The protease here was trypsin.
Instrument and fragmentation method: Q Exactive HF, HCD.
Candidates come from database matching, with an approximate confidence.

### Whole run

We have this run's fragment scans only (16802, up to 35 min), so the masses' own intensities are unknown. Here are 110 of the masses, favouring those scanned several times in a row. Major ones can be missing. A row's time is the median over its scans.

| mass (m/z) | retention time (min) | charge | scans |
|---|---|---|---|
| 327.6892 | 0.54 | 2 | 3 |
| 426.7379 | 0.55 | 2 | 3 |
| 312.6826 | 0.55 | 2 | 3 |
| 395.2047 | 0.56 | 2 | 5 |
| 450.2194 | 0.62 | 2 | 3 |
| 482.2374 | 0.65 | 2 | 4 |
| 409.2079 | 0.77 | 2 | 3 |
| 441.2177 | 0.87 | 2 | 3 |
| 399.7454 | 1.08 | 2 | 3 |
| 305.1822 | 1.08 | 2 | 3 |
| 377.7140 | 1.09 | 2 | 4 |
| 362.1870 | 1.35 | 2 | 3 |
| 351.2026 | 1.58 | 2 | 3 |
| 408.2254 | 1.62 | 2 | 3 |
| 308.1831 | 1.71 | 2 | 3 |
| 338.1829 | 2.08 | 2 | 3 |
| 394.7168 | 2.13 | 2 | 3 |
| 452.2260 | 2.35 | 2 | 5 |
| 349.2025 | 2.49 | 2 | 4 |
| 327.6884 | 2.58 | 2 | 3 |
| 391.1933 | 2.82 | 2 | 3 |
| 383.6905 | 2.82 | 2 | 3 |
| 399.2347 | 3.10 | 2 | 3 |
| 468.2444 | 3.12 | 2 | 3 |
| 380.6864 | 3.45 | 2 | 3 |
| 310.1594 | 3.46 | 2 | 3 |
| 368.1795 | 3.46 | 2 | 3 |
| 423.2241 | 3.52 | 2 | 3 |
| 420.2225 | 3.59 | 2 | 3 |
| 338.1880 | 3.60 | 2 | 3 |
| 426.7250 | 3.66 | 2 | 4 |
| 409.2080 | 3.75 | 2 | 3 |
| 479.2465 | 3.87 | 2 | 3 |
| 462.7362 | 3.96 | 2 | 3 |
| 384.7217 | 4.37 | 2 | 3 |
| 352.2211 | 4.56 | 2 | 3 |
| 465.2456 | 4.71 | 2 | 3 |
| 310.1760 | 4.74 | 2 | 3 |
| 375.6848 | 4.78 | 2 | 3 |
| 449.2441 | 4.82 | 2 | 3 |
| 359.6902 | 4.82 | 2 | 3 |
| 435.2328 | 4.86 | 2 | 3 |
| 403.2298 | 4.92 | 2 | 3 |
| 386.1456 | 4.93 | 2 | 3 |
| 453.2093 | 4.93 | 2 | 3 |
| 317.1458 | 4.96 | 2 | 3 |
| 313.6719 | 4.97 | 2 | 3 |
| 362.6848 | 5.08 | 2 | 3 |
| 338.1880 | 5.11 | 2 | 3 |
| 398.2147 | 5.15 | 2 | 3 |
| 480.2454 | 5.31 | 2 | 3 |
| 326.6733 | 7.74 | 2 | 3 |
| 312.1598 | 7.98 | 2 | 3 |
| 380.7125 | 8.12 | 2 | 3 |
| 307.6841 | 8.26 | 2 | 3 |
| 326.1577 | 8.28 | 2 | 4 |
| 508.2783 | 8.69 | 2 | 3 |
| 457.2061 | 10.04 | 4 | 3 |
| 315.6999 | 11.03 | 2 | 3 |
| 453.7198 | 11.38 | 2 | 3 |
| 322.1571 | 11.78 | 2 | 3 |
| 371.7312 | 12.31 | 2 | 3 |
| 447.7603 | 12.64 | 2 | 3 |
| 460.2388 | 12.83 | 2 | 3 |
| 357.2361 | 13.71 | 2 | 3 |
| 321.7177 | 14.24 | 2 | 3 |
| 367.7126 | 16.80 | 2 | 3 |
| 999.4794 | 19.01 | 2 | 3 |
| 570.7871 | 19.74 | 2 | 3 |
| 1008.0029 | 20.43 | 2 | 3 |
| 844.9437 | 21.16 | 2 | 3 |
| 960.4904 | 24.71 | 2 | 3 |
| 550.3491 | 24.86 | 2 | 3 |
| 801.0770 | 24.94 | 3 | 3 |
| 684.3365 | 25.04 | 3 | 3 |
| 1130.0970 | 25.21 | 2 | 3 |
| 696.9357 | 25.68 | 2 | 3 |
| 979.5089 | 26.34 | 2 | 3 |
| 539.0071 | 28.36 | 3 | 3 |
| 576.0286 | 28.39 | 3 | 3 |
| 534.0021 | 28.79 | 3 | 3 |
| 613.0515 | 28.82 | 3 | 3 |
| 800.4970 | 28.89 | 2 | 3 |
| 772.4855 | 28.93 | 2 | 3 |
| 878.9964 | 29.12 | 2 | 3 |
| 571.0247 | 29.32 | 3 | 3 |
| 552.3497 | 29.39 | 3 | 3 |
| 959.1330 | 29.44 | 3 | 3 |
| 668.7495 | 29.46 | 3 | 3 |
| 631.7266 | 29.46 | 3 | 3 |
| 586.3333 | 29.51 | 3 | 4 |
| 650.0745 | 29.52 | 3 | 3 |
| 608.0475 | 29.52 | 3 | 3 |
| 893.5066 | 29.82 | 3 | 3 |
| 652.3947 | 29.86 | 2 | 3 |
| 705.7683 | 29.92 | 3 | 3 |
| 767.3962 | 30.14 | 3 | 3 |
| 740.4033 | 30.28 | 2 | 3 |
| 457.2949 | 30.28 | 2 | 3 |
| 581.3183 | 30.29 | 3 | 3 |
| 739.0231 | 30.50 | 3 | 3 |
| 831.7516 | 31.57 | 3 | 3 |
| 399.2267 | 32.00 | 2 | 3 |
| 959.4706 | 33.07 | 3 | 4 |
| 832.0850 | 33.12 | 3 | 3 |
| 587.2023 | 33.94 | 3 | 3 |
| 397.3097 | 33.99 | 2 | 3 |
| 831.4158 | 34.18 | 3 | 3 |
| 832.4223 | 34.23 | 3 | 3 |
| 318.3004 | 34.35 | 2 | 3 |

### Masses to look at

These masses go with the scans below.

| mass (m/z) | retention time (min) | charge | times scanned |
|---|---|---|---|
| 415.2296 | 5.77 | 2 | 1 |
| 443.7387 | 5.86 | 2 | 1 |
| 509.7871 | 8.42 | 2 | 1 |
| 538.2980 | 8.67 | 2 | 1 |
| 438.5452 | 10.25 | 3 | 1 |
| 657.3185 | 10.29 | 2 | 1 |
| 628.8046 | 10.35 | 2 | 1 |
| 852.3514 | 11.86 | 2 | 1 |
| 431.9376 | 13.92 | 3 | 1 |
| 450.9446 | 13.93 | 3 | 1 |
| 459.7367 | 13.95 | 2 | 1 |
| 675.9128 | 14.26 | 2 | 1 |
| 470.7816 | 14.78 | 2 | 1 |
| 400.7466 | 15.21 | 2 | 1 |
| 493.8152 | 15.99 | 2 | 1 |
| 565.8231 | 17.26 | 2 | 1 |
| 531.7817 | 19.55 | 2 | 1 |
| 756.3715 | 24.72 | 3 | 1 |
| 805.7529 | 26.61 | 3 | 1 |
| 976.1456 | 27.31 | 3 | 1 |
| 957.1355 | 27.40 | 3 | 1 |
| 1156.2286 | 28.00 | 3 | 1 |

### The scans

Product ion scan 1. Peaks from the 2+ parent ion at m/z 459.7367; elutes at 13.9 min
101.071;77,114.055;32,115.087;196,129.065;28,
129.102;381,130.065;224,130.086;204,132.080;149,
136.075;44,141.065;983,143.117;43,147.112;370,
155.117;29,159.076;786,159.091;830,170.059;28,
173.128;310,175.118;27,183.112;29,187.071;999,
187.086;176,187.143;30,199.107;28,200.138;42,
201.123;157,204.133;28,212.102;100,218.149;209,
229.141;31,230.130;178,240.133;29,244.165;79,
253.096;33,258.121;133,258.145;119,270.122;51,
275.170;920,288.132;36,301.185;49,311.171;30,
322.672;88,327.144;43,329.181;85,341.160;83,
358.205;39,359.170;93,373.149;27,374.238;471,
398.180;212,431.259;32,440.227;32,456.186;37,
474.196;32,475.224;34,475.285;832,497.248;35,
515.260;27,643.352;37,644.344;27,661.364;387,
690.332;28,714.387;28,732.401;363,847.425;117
Peak assignments: y1+ (147.112) | y2+ (218.149) | y3+ (275.170) | y4+ (374.238) | y5+ (475.285) | y6+ (661.364) | y7+ (732.401) | y8+ (847.425) | b2+ (187.071) | y1-H2O+ (129.102) | y1-NH3+ (130.086) | y2-H2O+ (200.138) | y2-NH3+ (201.123) | y3-NH3+ (258.145) | y5-H2O++ (229.141) | y6-H2O+ (643.352) | y6-NH3+ (644.344) | y6-NH3++ (322.672) | y7-H2O+ (714.387) | a2+ (159.076) | internal GA-CO (101.071) | internal GA (129.065) | internal AW-CO (230.130) | internal AW (258.121) | internal WT-H2O (270.122) | internal WT (288.132) | internal TVGA (329.181) | internal AWT-H2O (341.160) | internal AWT (359.170) | internal DAW (373.149) | internal DAWT (474.196) | Imm-W (159.091)
What it could be:
  ADAWTVGAK - firm

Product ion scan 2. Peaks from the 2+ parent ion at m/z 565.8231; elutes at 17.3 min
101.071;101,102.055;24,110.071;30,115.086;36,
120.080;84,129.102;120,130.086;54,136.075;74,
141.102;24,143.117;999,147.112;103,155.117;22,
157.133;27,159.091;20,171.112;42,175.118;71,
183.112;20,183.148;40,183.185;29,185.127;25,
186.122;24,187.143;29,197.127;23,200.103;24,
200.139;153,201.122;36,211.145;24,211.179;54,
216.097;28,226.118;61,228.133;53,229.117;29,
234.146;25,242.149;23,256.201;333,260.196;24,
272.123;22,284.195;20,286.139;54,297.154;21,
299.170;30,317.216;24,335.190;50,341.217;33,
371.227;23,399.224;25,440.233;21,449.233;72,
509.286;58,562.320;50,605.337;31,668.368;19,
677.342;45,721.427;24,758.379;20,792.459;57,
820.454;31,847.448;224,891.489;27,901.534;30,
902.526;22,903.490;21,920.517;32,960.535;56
Peak assignments: y1+ (147.112) | y2+ (234.146) | y3+ (335.190) | y4+ (449.233) | y5+ (562.320) | y6+ (677.342) | y8+ (847.448) | y9+ (960.535) | b1+ (171.112) | b2+ (284.195) | b3+ (341.217) | y1-H2O+ (129.102) | y1-NH3+ (130.086) | a1+ (143.117) | a2+ (256.201) | internal IN-CO (200.139) | internal ID-CO (201.122) | internal NT (216.097) | internal IN (228.133) | internal ID (229.117) | internal GID (286.139) | internal IGID (399.224)
What it could be:
  [+57.0215]-IIGIDINTSK - good

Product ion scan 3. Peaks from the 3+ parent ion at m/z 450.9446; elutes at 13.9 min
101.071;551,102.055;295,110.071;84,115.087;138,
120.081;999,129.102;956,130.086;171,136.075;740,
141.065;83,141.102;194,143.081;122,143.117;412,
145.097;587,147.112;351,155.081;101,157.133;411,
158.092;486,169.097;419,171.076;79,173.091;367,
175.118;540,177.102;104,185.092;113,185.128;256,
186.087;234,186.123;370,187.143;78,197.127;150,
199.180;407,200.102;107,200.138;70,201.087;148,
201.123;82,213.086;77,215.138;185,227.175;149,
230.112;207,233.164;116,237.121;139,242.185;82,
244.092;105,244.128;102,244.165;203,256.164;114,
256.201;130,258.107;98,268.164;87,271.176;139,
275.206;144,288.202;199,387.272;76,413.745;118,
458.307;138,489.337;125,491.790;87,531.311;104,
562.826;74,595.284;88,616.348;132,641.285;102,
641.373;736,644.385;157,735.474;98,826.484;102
Peak assignments: y1+ (175.118) | y7+ (641.373) | y8+ (826.484) | y8++ (413.745) | y10++ (491.790) | y12++ (562.826) | b2+ (227.175) | y1-NH3+ (158.092) | a2+ (199.180)
What it could be:
  LLAAGVK[+57.0215]PAGLGAR - tentative

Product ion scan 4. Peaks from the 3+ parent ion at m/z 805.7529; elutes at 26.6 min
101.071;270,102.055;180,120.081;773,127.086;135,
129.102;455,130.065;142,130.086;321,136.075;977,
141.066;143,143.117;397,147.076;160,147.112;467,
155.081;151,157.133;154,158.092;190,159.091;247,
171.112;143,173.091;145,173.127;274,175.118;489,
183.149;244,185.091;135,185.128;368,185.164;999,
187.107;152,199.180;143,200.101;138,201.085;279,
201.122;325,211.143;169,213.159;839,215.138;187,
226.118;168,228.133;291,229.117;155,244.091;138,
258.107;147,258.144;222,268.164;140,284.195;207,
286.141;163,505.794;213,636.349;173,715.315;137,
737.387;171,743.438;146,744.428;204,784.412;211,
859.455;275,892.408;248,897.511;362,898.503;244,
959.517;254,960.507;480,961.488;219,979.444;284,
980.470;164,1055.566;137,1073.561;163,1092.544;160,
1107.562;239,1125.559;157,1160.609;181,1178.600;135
Peak assignments: y1+ (175.118) | y5+ (636.349) | y6+ (737.387) | y10+ (1107.562) | y11+ (1178.600) | b11+ (1073.561) | y1-NH3+ (158.092) | y11-H2O+ (1160.609) | y19-NH3++ (961.488) | b7-NH3+ (784.412) | b11-H2O+ (1055.566) | Imm-E (102.055) | Imm-Y (136.075)
What it could be:
  M[+15.9949]LNTLIVGASGYAGAELTAYLNR at M+1 - speculative

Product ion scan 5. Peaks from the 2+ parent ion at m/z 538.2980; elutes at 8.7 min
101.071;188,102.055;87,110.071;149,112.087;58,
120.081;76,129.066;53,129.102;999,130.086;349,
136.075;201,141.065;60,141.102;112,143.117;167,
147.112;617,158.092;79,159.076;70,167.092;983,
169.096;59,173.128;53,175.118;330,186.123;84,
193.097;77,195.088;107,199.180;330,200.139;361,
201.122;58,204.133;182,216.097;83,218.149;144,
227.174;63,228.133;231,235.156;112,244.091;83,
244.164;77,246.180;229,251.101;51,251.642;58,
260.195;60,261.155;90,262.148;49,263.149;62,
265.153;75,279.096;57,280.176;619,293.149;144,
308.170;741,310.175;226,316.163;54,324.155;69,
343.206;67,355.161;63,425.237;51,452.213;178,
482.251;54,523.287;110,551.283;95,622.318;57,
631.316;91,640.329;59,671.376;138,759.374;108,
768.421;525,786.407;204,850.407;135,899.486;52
Peak assignments: y1+ (147.112) | y2+ (218.149) | y6+ (671.376) | y7+ (768.421) | b2+ (308.170) | b4++ (251.642) | b5+ (631.316) | b5++ (316.163) | b6+ (759.374) | y1-H2O+ (129.102) | y1-NH3+ (130.086) | y2-H2O+ (200.139) | y2-NH3+ (201.122) | a1+ (167.092) | a2+ (280.176) | internal QV (228.133) | internal PPE (324.155) | internal PEQ (355.161) | internal PPEQ (452.213) | internal PPEQV (551.283) | internal PPEQVA (622.318) | Imm-Q (101.071) | Imm-E (102.055) | Imm-H (110.071)
What it could be:
  H[+57.0215]LPPEQVAK - tentative
  [+57.0215]-HLPPEQVAK - speculative

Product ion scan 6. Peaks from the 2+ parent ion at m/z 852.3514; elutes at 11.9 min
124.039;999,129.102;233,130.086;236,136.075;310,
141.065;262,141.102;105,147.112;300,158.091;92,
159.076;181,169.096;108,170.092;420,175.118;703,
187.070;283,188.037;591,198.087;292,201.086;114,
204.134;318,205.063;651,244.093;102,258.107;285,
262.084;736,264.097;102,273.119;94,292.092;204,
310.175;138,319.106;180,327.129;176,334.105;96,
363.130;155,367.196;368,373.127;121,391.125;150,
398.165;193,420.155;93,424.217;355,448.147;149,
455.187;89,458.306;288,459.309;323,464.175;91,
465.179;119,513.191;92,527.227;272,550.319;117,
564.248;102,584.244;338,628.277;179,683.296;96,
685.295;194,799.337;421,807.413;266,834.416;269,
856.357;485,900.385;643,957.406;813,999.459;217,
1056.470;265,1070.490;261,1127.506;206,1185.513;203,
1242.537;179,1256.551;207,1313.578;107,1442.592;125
Peak assignments: y1+ (147.112) | y2+ (310.175) | y3+ (367.196) | y4+ (527.227) | y5+ (628.277) | y7+ (799.337) | y8+ (900.385) | y9+ (999.459) | y10+ (1070.490) | y11+ (1185.513) | y12+ (1256.551) | b2+ (262.084) | b3+ (319.106) | b4+ (448.147) | y1-H2O+ (129.102) | y1-NH3+ (130.086) | b2-CH4SO+ (198.087) | b5-CH4SO+ (455.187) | a4+ (420.155) | internal GEA (258.107) | internal TGN (273.119) | internal M[+15.9949]GE (334.105) | Imm-Y (136.075)
What it could be:
  [+57.0215]-GM[+15.9949]GEADAVTGNTC[+57.0215]GYK - tentative
  GM[+15.9949]GE[+57.0215]ADAVTGNTC[+57.0215]GYK - speculative
  GM[+15.9949]GEAD[+57.0215]AVTGNTC[+57.0215]GYK - speculative

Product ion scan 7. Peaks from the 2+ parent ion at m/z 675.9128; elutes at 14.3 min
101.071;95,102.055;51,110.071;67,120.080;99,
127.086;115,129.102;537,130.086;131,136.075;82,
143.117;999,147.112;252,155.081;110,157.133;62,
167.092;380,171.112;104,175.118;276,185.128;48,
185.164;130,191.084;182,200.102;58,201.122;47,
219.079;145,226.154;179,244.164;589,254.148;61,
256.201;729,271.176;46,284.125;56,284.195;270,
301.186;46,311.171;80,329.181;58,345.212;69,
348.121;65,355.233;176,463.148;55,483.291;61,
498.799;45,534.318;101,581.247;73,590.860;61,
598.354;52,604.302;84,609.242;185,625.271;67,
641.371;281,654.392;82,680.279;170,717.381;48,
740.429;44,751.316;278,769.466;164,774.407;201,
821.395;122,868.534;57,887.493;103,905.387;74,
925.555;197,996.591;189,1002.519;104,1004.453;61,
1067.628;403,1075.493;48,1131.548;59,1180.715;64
Peak assignments: y1+ (175.118) | y7+ (641.371) | y8+ (769.466) | y9+ (868.534) | y10+ (925.555) | y11+ (996.591) | y11++ (498.799) | y12+ (1067.628) | y12++ (534.318) | y13+ (1180.715) | y13++ (590.860) | b1+ (171.112) | b2+ (284.195) | b3+ (355.233) | b5+ (483.291) | a1+ (143.117) | a2+ (256.201) | internal LA-CO (157.133) | internal LA (185.128) | internal AAG (200.102) | internal KP (226.154)
What it could be:
  [+57.0215]-LLAAGVKPAGLGAR - fair

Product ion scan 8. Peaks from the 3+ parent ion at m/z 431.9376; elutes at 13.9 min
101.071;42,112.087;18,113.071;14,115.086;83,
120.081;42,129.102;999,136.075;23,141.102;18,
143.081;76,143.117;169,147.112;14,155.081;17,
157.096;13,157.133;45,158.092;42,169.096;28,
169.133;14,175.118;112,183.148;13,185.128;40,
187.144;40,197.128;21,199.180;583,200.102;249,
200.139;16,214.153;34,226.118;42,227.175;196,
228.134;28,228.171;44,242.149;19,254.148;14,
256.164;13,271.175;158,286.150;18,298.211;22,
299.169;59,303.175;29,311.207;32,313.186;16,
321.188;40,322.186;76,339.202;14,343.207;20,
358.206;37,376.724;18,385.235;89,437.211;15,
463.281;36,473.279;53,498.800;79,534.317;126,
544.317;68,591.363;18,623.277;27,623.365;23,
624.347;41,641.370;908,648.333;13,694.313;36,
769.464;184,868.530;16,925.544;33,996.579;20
Peak assignments: y1+ (175.118) | y3+ (303.175) | y5+ (473.279) | y6+ (544.317) | y7+ (641.370) | y7++ (321.188) | y8+ (769.464) | y8++ (385.235) | y9+ (868.530) | y10+ (925.544) | y10++ (463.281) | y11+ (996.579) | y11++ (498.800) | y12++ (534.317) | b2+ (227.175) | b3+ (298.211) | y1-NH3+ (158.092) | y3-NH3+ (286.150) | y7-NH3+ (624.347) | y8-NH3++ (376.724) | a2+ (199.180) | internal AA-CO (115.086) | internal GV-CO (129.102) | internal PA-CO (141.102) | internal AA (143.081) | internal GV (157.096) | internal LA-CO (157.133) | internal PA (169.096) | internal LA (185.128) | internal AAG (200.102) | internal PAG (226.118) | internal AGV (228.134) | internal VK (228.171) | internal AGL (242.149) | internal LAA (256.164) | internal AAGV (299.169) | internal LAAG (313.186) | internal PAGL (339.202) | Imm-R-NH3 (112.087)
What it could be:
  LLAAGVKPAGLGAR - firm

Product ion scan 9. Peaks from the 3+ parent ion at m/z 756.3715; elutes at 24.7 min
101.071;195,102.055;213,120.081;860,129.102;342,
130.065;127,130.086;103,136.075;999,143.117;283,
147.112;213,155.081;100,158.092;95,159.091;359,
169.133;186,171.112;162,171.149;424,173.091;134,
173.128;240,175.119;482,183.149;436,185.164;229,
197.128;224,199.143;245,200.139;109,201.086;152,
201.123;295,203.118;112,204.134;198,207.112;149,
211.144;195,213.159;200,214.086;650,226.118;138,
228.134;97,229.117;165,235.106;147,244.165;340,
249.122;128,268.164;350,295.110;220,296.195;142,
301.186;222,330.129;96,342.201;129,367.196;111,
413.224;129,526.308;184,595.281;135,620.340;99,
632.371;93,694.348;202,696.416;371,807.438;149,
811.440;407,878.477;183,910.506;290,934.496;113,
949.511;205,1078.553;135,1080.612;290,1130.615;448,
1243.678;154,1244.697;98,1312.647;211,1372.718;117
Peak assignments: y1+ (175.119) | y3+ (413.224) | y4+ (526.308) | y6+ (696.416) | y7+ (811.440) | y8+ (910.506) | y10+ (1080.612) | y11+ (1243.678) | y12+ (1372.718) | b2+ (295.110) | y1-NH3+ (158.092) | internal AEE (330.129) | Imm-E (102.055) | Imm-F (120.081) | Imm-Y (136.075)
What it could be:
  FM[+15.9949]TAEEAVEYGLVDGILTHR - firm
Another precursor seems to contribute: VVSFEAALVAYADR, charge 2, m/z 755.90; its peaks: b2+ (199.143) | y5+ (595.281) | y6+ (694.348) | y7+ (807.438) | y8+ (878.477) | y9+ (949.511) | y10+ (1078.553) | y12+ (1312.647)

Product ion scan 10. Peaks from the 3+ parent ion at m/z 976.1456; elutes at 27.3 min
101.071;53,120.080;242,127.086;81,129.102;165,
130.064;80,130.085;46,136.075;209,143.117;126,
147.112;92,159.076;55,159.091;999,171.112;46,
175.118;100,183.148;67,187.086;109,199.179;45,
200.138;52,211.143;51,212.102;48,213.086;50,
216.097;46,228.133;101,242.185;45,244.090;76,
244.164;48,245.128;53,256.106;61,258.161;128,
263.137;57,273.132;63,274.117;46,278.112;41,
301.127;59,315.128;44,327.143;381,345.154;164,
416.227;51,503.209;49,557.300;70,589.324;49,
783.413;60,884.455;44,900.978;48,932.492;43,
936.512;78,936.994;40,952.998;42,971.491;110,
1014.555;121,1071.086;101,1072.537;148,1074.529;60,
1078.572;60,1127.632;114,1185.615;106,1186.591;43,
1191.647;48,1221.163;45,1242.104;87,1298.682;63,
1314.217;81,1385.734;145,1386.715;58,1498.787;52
Peak assignments: y1+ (147.112) | y6+ (589.324) | y7+ (783.413) | y8+ (884.455) | y9+ (971.491) | y10+ (1072.537) | y11+ (1185.615) | y12+ (1298.682) | y13+ (1385.734) | y18++ (952.998) | y23++ (1242.104) | b2+ (159.076) | b3+ (345.154) | y1-H2O+ (129.102) | y1-NH3+ (130.085) | y2-H2O+ (200.138) | b3-H2O+ (327.143) | internal NE-CO (216.097) | internal NI (228.133) | internal NE (244.090) | internal SW-H2O (256.106) | internal SW (274.117) | internal YN (278.112) | internal NEA (315.128) | Imm-F (120.080) | Imm-Y (136.075) | Imm-W (159.091)
What it could be:
  ASWVGDYNEASTFLSLLTSTH[+57.0215]SGNIAK - good

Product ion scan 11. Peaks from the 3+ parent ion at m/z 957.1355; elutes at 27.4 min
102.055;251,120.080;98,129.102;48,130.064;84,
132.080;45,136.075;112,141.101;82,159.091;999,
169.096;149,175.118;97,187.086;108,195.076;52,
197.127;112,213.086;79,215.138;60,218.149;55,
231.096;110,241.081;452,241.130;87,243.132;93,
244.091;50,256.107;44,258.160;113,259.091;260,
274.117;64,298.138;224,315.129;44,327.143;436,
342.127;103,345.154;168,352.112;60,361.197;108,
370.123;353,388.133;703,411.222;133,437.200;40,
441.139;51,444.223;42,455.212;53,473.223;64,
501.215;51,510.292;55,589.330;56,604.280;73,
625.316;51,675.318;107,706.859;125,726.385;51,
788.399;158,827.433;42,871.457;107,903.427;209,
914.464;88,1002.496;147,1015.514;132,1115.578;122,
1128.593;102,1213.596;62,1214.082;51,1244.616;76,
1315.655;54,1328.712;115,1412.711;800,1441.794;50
Relative to scan 10, the neutral mass is about 57.03 Da lighter. Shared peaks include scan 10's b3+ and y6+. Shifted by that mass: that scan's y7+ to 726.385, y8+ to 827.433, y9+ to 914.464, y10+ to 1015.514, y11+ to 1128.593.
Peak assignments: y2+ (218.149) | y6+ (589.330) | y7+ (726.385) | y8+ (827.433) | y9+ (914.464) | y10+ (1015.514) | y11+ (1128.593) | y13+ (1328.712) | y14+ (1441.794) | y23++ (1213.596) | b3+ (345.154) | b4+ (444.223) | y1-H2O+ (129.102) | b3-H2O+ (327.143) | internal NEA (315.129) | Imm-E (102.055) | Imm-F (120.080) | Imm-Y (136.075) | Imm-W (159.091)
What it could be:
  ASWVGDYNEASTFLSLLTSTHSGNIAK - good

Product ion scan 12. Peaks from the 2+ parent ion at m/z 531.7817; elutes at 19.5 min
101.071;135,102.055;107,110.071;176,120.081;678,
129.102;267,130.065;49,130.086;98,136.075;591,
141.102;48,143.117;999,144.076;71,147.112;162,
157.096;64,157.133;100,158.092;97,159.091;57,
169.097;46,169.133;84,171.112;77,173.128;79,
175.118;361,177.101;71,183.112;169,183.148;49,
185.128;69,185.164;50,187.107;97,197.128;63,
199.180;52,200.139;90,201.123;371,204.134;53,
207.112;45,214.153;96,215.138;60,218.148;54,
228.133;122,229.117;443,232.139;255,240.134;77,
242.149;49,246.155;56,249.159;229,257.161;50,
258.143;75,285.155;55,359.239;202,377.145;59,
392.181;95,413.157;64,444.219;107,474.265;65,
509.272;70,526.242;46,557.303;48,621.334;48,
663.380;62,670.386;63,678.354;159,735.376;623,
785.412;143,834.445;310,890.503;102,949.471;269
Peak assignments: y1+ (175.118) | y2+ (246.155) | y3+ (359.239) | y4+ (474.265) | y5+ (621.334) | y6+ (678.354) | y7+ (735.376) | y8+ (834.445) | y9+ (949.471) | b2+ (229.117) | y1-NH3+ (158.092) | a2+ (201.123) | internal GGFD (377.145) | Imm-F (120.081)
What it could be:
  IDVGGFDIAR - firm

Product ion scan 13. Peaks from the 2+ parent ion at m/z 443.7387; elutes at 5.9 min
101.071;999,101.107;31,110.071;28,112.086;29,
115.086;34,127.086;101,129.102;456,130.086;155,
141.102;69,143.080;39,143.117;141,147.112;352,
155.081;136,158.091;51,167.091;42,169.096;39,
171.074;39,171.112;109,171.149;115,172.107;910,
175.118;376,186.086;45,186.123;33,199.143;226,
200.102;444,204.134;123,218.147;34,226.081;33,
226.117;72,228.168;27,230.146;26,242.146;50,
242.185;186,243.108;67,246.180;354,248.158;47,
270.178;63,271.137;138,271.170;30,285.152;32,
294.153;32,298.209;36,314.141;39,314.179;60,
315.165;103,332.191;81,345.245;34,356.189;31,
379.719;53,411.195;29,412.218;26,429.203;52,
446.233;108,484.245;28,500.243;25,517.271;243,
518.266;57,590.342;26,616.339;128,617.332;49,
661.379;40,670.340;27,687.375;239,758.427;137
Peak assignments: y1+ (147.112) | y2+ (204.134) | y3+ (332.191) | y4+ (446.233) | y5+ (517.271) | y6+ (616.339) | y7+ (687.375) | b2+ (200.102) | b3+ (271.137) | y1-H2O+ (129.102) | y1-NH3+ (130.086) | y2-H2O+ (186.123) | y3-H2O+ (314.179) | y3-NH3+ (315.165) | y4-NH3+ (429.203) | y5-NH3+ (500.243) | a1+ (101.071) | a2+ (172.107) | internal AA-CO (115.086) | internal AA (143.080) | internal AV-CO (143.117) | internal AN-CO (158.091) | internal AV (171.112) | internal AN (186.086) | internal AAV (242.146) | internal NQ (243.108) | internal VAN (285.152) | internal AVAN (356.189) | Imm-K (101.107)
What it could be:
  [+57.0215]-AAAVANQGK - fair

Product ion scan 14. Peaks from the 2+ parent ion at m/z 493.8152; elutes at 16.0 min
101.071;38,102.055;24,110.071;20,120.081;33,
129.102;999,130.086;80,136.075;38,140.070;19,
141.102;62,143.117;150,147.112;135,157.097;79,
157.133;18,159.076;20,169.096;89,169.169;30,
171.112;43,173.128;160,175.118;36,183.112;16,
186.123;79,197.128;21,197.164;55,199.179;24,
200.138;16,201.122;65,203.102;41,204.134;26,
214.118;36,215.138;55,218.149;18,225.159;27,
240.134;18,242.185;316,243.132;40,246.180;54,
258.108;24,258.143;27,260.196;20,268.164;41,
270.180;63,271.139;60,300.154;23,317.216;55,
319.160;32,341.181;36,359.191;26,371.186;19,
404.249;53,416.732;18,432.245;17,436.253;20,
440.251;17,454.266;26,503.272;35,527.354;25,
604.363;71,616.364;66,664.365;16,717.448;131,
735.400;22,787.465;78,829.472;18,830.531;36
Peak assignments: y1+ (147.112) | y2+ (246.180) | y3+ (317.216) | y4+ (404.249) | y6+ (604.363) | y7+ (717.448) | y8+ (830.531) | b1+ (157.097) | b2+ (270.180) | y1-NH3+ (130.086) | a1+ (129.102) | a2+ (242.185) | internal AV-CO (143.117) | internal SA (159.076) | internal AV (171.112) | internal TV-CO (173.128) | internal TV-H2O (183.112) | internal IT-H2O (197.128) | internal TV (201.122) | internal IT (215.138) | internal VSA-H2O (240.134) | internal VSA (258.143) | internal TVSA (359.191)
What it could be:
  [+57.0215]-VLITVSAVK - good

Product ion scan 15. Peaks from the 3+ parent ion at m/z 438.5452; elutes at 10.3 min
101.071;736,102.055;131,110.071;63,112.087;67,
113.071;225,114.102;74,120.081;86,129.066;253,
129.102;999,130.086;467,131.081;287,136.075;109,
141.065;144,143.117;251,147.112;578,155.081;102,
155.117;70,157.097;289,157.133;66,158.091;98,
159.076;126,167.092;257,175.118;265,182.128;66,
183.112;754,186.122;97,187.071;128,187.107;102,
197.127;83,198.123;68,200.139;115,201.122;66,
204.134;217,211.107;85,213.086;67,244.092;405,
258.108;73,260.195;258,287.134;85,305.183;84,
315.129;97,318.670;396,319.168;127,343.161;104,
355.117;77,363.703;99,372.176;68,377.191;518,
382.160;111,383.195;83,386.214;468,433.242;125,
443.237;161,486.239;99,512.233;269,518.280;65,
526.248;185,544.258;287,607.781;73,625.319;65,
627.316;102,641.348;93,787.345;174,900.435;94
Peak assignments: y1+ (147.112) | y2+ (204.134) | y3+ (305.183) | y5+ (433.242) | y6+ (627.316) | y7+ (787.345) | y8+ (900.435) | y9++ (486.239) | y12++ (607.781) | b2+ (157.097) | b4+ (343.161) | y1-NH3+ (130.086) | y2-H2O+ (186.122) | y2-NH3+ (187.107) | a2+ (129.102) | a3+ (200.139) | internal GAD (244.092) | internal ADA (258.108) | internal GATG (287.134) | internal GADA (315.129) | Imm-H (110.071)
What it could be:
  VGADALC[+57.0215]H[+57.0215]GATGK - fair

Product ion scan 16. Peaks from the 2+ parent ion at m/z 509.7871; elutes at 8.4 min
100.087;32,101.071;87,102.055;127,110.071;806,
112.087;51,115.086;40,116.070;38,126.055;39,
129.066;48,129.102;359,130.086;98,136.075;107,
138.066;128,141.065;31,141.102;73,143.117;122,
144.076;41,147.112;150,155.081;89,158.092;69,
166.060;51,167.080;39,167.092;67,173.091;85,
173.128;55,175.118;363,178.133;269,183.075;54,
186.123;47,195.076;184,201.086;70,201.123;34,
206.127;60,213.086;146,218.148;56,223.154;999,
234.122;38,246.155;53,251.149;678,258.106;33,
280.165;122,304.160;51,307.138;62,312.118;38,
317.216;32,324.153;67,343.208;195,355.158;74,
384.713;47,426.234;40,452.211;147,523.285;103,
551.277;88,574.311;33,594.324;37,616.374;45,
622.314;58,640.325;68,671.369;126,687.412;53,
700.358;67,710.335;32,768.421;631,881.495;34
Peak assignments: y1+ (147.112) | y2+ (218.148) | y3+ (317.216) | y5+ (574.311) | y6+ (671.369) | y7+ (768.421) | y7++ (384.713) | y8+ (881.495) | b2+ (251.149) | y1-H2O+ (129.102) | y1-NH3+ (130.086) | y2-NH3+ (201.123) | a2+ (223.154) | internal EQ (258.106) | internal PPE (324.153) | internal PEQ (355.158) | internal PPEQ (452.211) | internal PPEQV (551.277) | internal PPEQVA (622.314) | Imm-Q (101.071) | Imm-E (102.055) | Imm-H (110.071)
What it could be:
  HLPPEQVAK - firm

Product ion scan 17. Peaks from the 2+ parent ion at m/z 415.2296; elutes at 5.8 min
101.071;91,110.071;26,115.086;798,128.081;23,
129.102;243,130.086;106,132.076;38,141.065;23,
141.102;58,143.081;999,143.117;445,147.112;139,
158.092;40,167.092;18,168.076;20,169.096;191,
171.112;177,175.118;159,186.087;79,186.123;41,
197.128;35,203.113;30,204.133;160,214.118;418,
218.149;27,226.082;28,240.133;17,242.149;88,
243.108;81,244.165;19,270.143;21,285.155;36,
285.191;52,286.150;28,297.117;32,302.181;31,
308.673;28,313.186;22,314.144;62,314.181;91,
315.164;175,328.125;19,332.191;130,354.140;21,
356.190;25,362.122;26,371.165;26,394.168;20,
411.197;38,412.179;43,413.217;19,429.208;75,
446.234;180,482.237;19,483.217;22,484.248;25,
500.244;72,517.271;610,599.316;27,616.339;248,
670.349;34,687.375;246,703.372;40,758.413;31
Peak assignments: y1+ (147.112) | y2+ (204.133) | y3+ (332.191) | y4+ (446.234) | y5+ (517.271) | y6+ (616.339) | y6++ (308.673) | y7+ (687.375) | y8+ (758.413) | b2+ (143.081) | b3+ (214.118) | b4+ (313.186) | y1-H2O+ (129.102) | y1-NH3+ (130.086) | y3-H2O+ (314.181) | y3-NH3+ (315.164) | y4-NH3+ (429.208) | y5-NH3+ (500.244) | y6-NH3+ (599.316) | y7-NH3+ (670.349) | a2+ (115.086) | a3+ (186.123) | a4+ (285.191) | internal AV-CO (143.117) | internal AN-CO (158.092) | internal AV (171.112) | internal AN (186.087) | internal AAV (242.149) | internal NQ (243.108) | internal VAN (285.155) | internal ANQ (314.144) | internal AVAN (356.190) | internal ANQG (371.165) | Imm-Q (101.071)
What it could be:
  AAAVANQGK - firm

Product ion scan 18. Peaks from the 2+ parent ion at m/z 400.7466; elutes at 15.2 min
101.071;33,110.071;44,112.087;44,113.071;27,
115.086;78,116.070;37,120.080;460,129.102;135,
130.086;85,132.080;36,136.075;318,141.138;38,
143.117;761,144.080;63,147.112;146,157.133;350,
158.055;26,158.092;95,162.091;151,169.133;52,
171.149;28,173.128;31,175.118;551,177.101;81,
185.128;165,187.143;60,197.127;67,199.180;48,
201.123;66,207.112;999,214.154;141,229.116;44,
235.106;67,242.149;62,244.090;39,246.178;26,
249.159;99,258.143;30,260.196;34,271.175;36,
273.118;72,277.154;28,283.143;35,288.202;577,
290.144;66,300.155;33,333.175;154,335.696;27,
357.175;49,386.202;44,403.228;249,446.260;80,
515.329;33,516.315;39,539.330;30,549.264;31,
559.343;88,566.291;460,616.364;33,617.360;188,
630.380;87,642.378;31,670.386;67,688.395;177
Peak assignments: y1+ (147.112) | y3+ (333.175) | y4+ (446.260) | y5+ (559.343) | y6+ (630.380) | b2+ (242.149) | y1-H2O+ (129.102) | y1-NH3+ (130.086) | y2-H2O+ (258.143) | a1+ (143.117) | a2+ (214.154) | internal IGE (300.155)
What it could be:
  [+57.0215]-LALIGEK - fair

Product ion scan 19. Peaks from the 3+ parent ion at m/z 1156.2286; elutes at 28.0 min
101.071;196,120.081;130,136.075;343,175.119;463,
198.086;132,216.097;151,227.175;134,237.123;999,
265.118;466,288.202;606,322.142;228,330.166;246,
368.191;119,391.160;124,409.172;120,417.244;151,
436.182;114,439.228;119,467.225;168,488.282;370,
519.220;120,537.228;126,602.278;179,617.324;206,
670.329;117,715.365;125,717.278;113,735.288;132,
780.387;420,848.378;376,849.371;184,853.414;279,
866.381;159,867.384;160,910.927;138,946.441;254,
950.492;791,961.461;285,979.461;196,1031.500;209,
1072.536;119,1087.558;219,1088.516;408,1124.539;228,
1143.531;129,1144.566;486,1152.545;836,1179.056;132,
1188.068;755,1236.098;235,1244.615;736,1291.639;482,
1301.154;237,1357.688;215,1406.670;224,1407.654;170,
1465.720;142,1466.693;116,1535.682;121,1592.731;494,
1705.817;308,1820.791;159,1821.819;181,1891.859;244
Peak assignments: y1+ (175.119) | y2+ (288.202) | y3+ (417.244) | y4+ (488.282) | y5+ (617.324) | y6+ (780.387) | y8+ (950.492) | y9+ (1087.558) | y10+ (1144.566) | y12+ (1406.670) | y13+ (1535.682) | y14+ (1592.731) | y15+ (1705.817) | y15++ (853.414) | y16++ (910.927) | y17+ (1891.859) | y17++ (946.441) | y19++ (1031.500) | y20++ (1088.516) | y22++ (1152.545) | y23++ (1188.068) | y24++ (1244.615) | y25++ (1301.154) | y26++ (1357.688) | y28++ (1465.720) | b2+ (265.118) | b3+ (322.142) | b4+ (409.172) | b5+ (537.228) | b8+ (866.381) | b9+ (979.461) | b13+ (1291.639) | y22-H2O++ (1143.531) | y23-H2O++ (1179.056) | y24-NH3++ (1236.098) | b4-H2O+ (391.160) | b5-H2O+ (519.220) | b7-H2O+ (735.288) | b8-H2O+ (848.378) | b8-NH3+ (849.371) | b9-H2O+ (961.461) | a2+ (237.123) | internal SQ-H2O (198.086) | internal SQ (216.097) | internal LI (227.175) | internal SEL (330.166) | internal YGSQ (436.182) | Imm-Q (101.071) | Imm-F (120.081) | Imm-Y (136.075) | b8+ isotope (867.384)
What it could be:
  TYGSQSELILAGANGLADLGEDFGHGLYEAELR - firm

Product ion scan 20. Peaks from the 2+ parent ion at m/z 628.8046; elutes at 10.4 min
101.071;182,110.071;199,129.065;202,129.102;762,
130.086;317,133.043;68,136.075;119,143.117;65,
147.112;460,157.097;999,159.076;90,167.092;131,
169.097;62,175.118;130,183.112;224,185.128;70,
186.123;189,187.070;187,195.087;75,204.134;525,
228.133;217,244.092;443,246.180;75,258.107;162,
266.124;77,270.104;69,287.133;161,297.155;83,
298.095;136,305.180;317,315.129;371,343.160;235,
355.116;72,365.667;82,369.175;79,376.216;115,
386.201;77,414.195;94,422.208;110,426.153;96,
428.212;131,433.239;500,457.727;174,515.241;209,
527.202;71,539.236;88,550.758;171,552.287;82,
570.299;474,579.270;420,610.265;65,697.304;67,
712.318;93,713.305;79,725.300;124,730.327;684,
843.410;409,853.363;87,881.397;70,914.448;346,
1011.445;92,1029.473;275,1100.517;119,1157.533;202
Peak assignments: y1+ (147.112) | y2+ (204.134) | y3+ (305.180) | y4+ (376.216) | y5+ (433.239) | y6+ (570.299) | y7+ (730.327) | y7++ (365.667) | y8+ (843.410) | y8++ (422.208) | y9+ (914.448) | y9++ (457.727) | y10+ (1029.473) | y10++ (515.241) | y11+ (1100.517) | y11++ (550.758) | y12+ (1157.533) | y12++ (579.270) | b2+ (157.097) | b3+ (228.133) | b4+ (343.160) | b5+ (414.195) | b9+ (881.397) | y1-NH3+ (130.086) | y2-H2O+ (186.123) | y6-H2O+ (552.287) | y7-H2O+ (712.318) | y7-NH3+ (713.305) | a2+ (129.102) | a5+ (386.201) | internal GA-CO (101.071) | internal GA (129.065) | internal TG (159.076) | internal HG-CO (167.092) | internal AL (185.128) | internal AD (187.070) | internal HG (195.087) | internal GAD (244.092) | internal ADA (258.107) | internal HGA (266.124) | internal GATG (287.133) | internal C[+57.0215]H (298.095) | internal GADA (315.129) | internal C[+57.0215]HG (355.116) | internal C[+57.0215]HGA (426.153) | Imm-H (110.071) | Imm-C(cam) (133.043)
What it could be:
  VGADALC[+57.0215]HGATGK - firm

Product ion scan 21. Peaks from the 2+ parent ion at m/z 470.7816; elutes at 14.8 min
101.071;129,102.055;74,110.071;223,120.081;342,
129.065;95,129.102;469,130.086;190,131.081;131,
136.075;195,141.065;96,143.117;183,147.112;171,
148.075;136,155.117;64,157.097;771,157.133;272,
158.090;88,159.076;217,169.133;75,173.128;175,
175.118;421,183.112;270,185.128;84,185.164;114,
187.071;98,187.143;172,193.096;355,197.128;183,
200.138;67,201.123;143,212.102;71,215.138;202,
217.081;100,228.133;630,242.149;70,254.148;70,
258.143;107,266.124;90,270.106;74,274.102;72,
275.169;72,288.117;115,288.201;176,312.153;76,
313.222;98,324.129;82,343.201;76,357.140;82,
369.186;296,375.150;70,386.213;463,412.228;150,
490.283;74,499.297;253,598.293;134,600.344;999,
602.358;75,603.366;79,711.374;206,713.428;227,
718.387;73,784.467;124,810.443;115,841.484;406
Peak assignments: y1+ (175.118) | y3+ (386.213) | y4+ (499.297) | y5+ (600.344) | y6+ (713.428) | y7+ (784.467) | y8+ (841.484) | b2+ (157.097) | b3+ (228.133) | y1-NH3+ (158.090) | y3-NH3+ (369.186) | a2+ (129.102) | a3+ (200.138) | internal GA-CO (101.071) | internal GA (129.065) | internal AI-CO (157.133) | internal AI (185.128) | internal IT-CO (187.143) | internal IT-H2O (197.128) | internal PN (212.102) | internal IT (215.138) | internal GAI (242.149)
What it could be:
  VGAITLPNR - firm

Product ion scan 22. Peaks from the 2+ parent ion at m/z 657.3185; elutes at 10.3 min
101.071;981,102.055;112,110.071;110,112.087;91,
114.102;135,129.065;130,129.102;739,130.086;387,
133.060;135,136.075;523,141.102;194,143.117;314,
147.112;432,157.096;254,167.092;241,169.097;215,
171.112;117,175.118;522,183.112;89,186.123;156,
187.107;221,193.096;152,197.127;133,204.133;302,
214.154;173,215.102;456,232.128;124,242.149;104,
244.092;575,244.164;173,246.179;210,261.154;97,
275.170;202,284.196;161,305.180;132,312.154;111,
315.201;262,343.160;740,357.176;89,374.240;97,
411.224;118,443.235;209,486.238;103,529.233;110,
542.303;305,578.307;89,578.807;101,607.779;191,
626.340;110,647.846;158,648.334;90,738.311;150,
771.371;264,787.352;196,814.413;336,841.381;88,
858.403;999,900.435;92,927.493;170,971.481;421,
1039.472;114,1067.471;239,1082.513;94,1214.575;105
Against scan 20, the neutral mass is about 57.03 Da heavier. Shared peaks include that scan's b2+, b4+, y1+, y2+ and y3+. Shifted by that mass, divided by the ion's charge: scan 20's y7+ to 787.352, y8+ to 900.435, y9+ to 971.481, y9++ to 486.238, y12++ to 607.779.
Peak assignments: y1+ (147.112) | y2+ (204.133) | y3+ (305.180) | y7+ (787.352) | y8+ (900.435) | y9+ (971.481) | y9++ (486.238) | y12++ (607.779) | b2+ (157.096) | b4+ (343.160) | y1-NH3+ (130.086) | y2-H2O+ (186.123) | y2-NH3+ (187.107) | a2+ (129.102) | internal GAD (244.092) | Imm-H (110.071)
What it could be:
  VGADALC[+57.0215]H[+57.0215]GATGK - fair

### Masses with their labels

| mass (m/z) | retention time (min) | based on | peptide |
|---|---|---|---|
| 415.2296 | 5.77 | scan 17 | AAAVANQGK |
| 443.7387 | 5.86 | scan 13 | [+57.0215]-AAAVANQGK (uncertain) |
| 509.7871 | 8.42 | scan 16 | HLPPEQVAK |
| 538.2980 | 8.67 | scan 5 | H[+57.0215]LPPEQVAK (site uncertain) |
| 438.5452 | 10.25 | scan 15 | VGADALC[+57.0215]H[+57.0215]GATGK (uncertain) |
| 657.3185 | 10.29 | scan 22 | VGADALC[+57.0215]H[+57.0215]GATGK (uncertain) |
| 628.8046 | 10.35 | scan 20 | VGADALC[+57.0215]HGATGK |
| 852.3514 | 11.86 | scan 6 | [+57.0215]-GM[+15.9949]GEADAVTGNTC[+57.0215]GYK (only a guess) |
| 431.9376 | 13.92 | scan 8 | LLAAGVKPAGLGAR |
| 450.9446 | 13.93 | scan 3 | LLAAGVK[+57.0215]PAGLGAR (only a guess) |
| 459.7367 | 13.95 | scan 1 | ADAWTVGAK |
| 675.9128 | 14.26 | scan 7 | [+57.0215]-LLAAGVKPAGLGAR (uncertain) |
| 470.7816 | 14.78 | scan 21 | VGAITLPNR |
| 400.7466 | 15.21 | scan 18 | [+57.0215]-LALIGEK (uncertain) |
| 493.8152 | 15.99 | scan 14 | [+57.0215]-VLITVSAVK |
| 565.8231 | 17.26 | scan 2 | [+57.0215]-IIGIDINTSK |
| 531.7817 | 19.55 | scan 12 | IDVGGFDIAR |
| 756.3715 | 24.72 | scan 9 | FM[+15.9949]TAEEAVEYGLVDGILTHR |
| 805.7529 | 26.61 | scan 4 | M[+15.9949]LNTLIVGASGYAGAELTAYLNR at M+1 (only a guess) |
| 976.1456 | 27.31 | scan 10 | ASWVGDYNEASTFLSLLTSTH[+57.0215]SGNIAK |
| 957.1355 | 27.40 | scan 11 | ASWVGDYNEASTFLSLLTSTHSGNIAK |
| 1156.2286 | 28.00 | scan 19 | TYGSQSELILAGANGLADLGEDFGHGLYEAELR |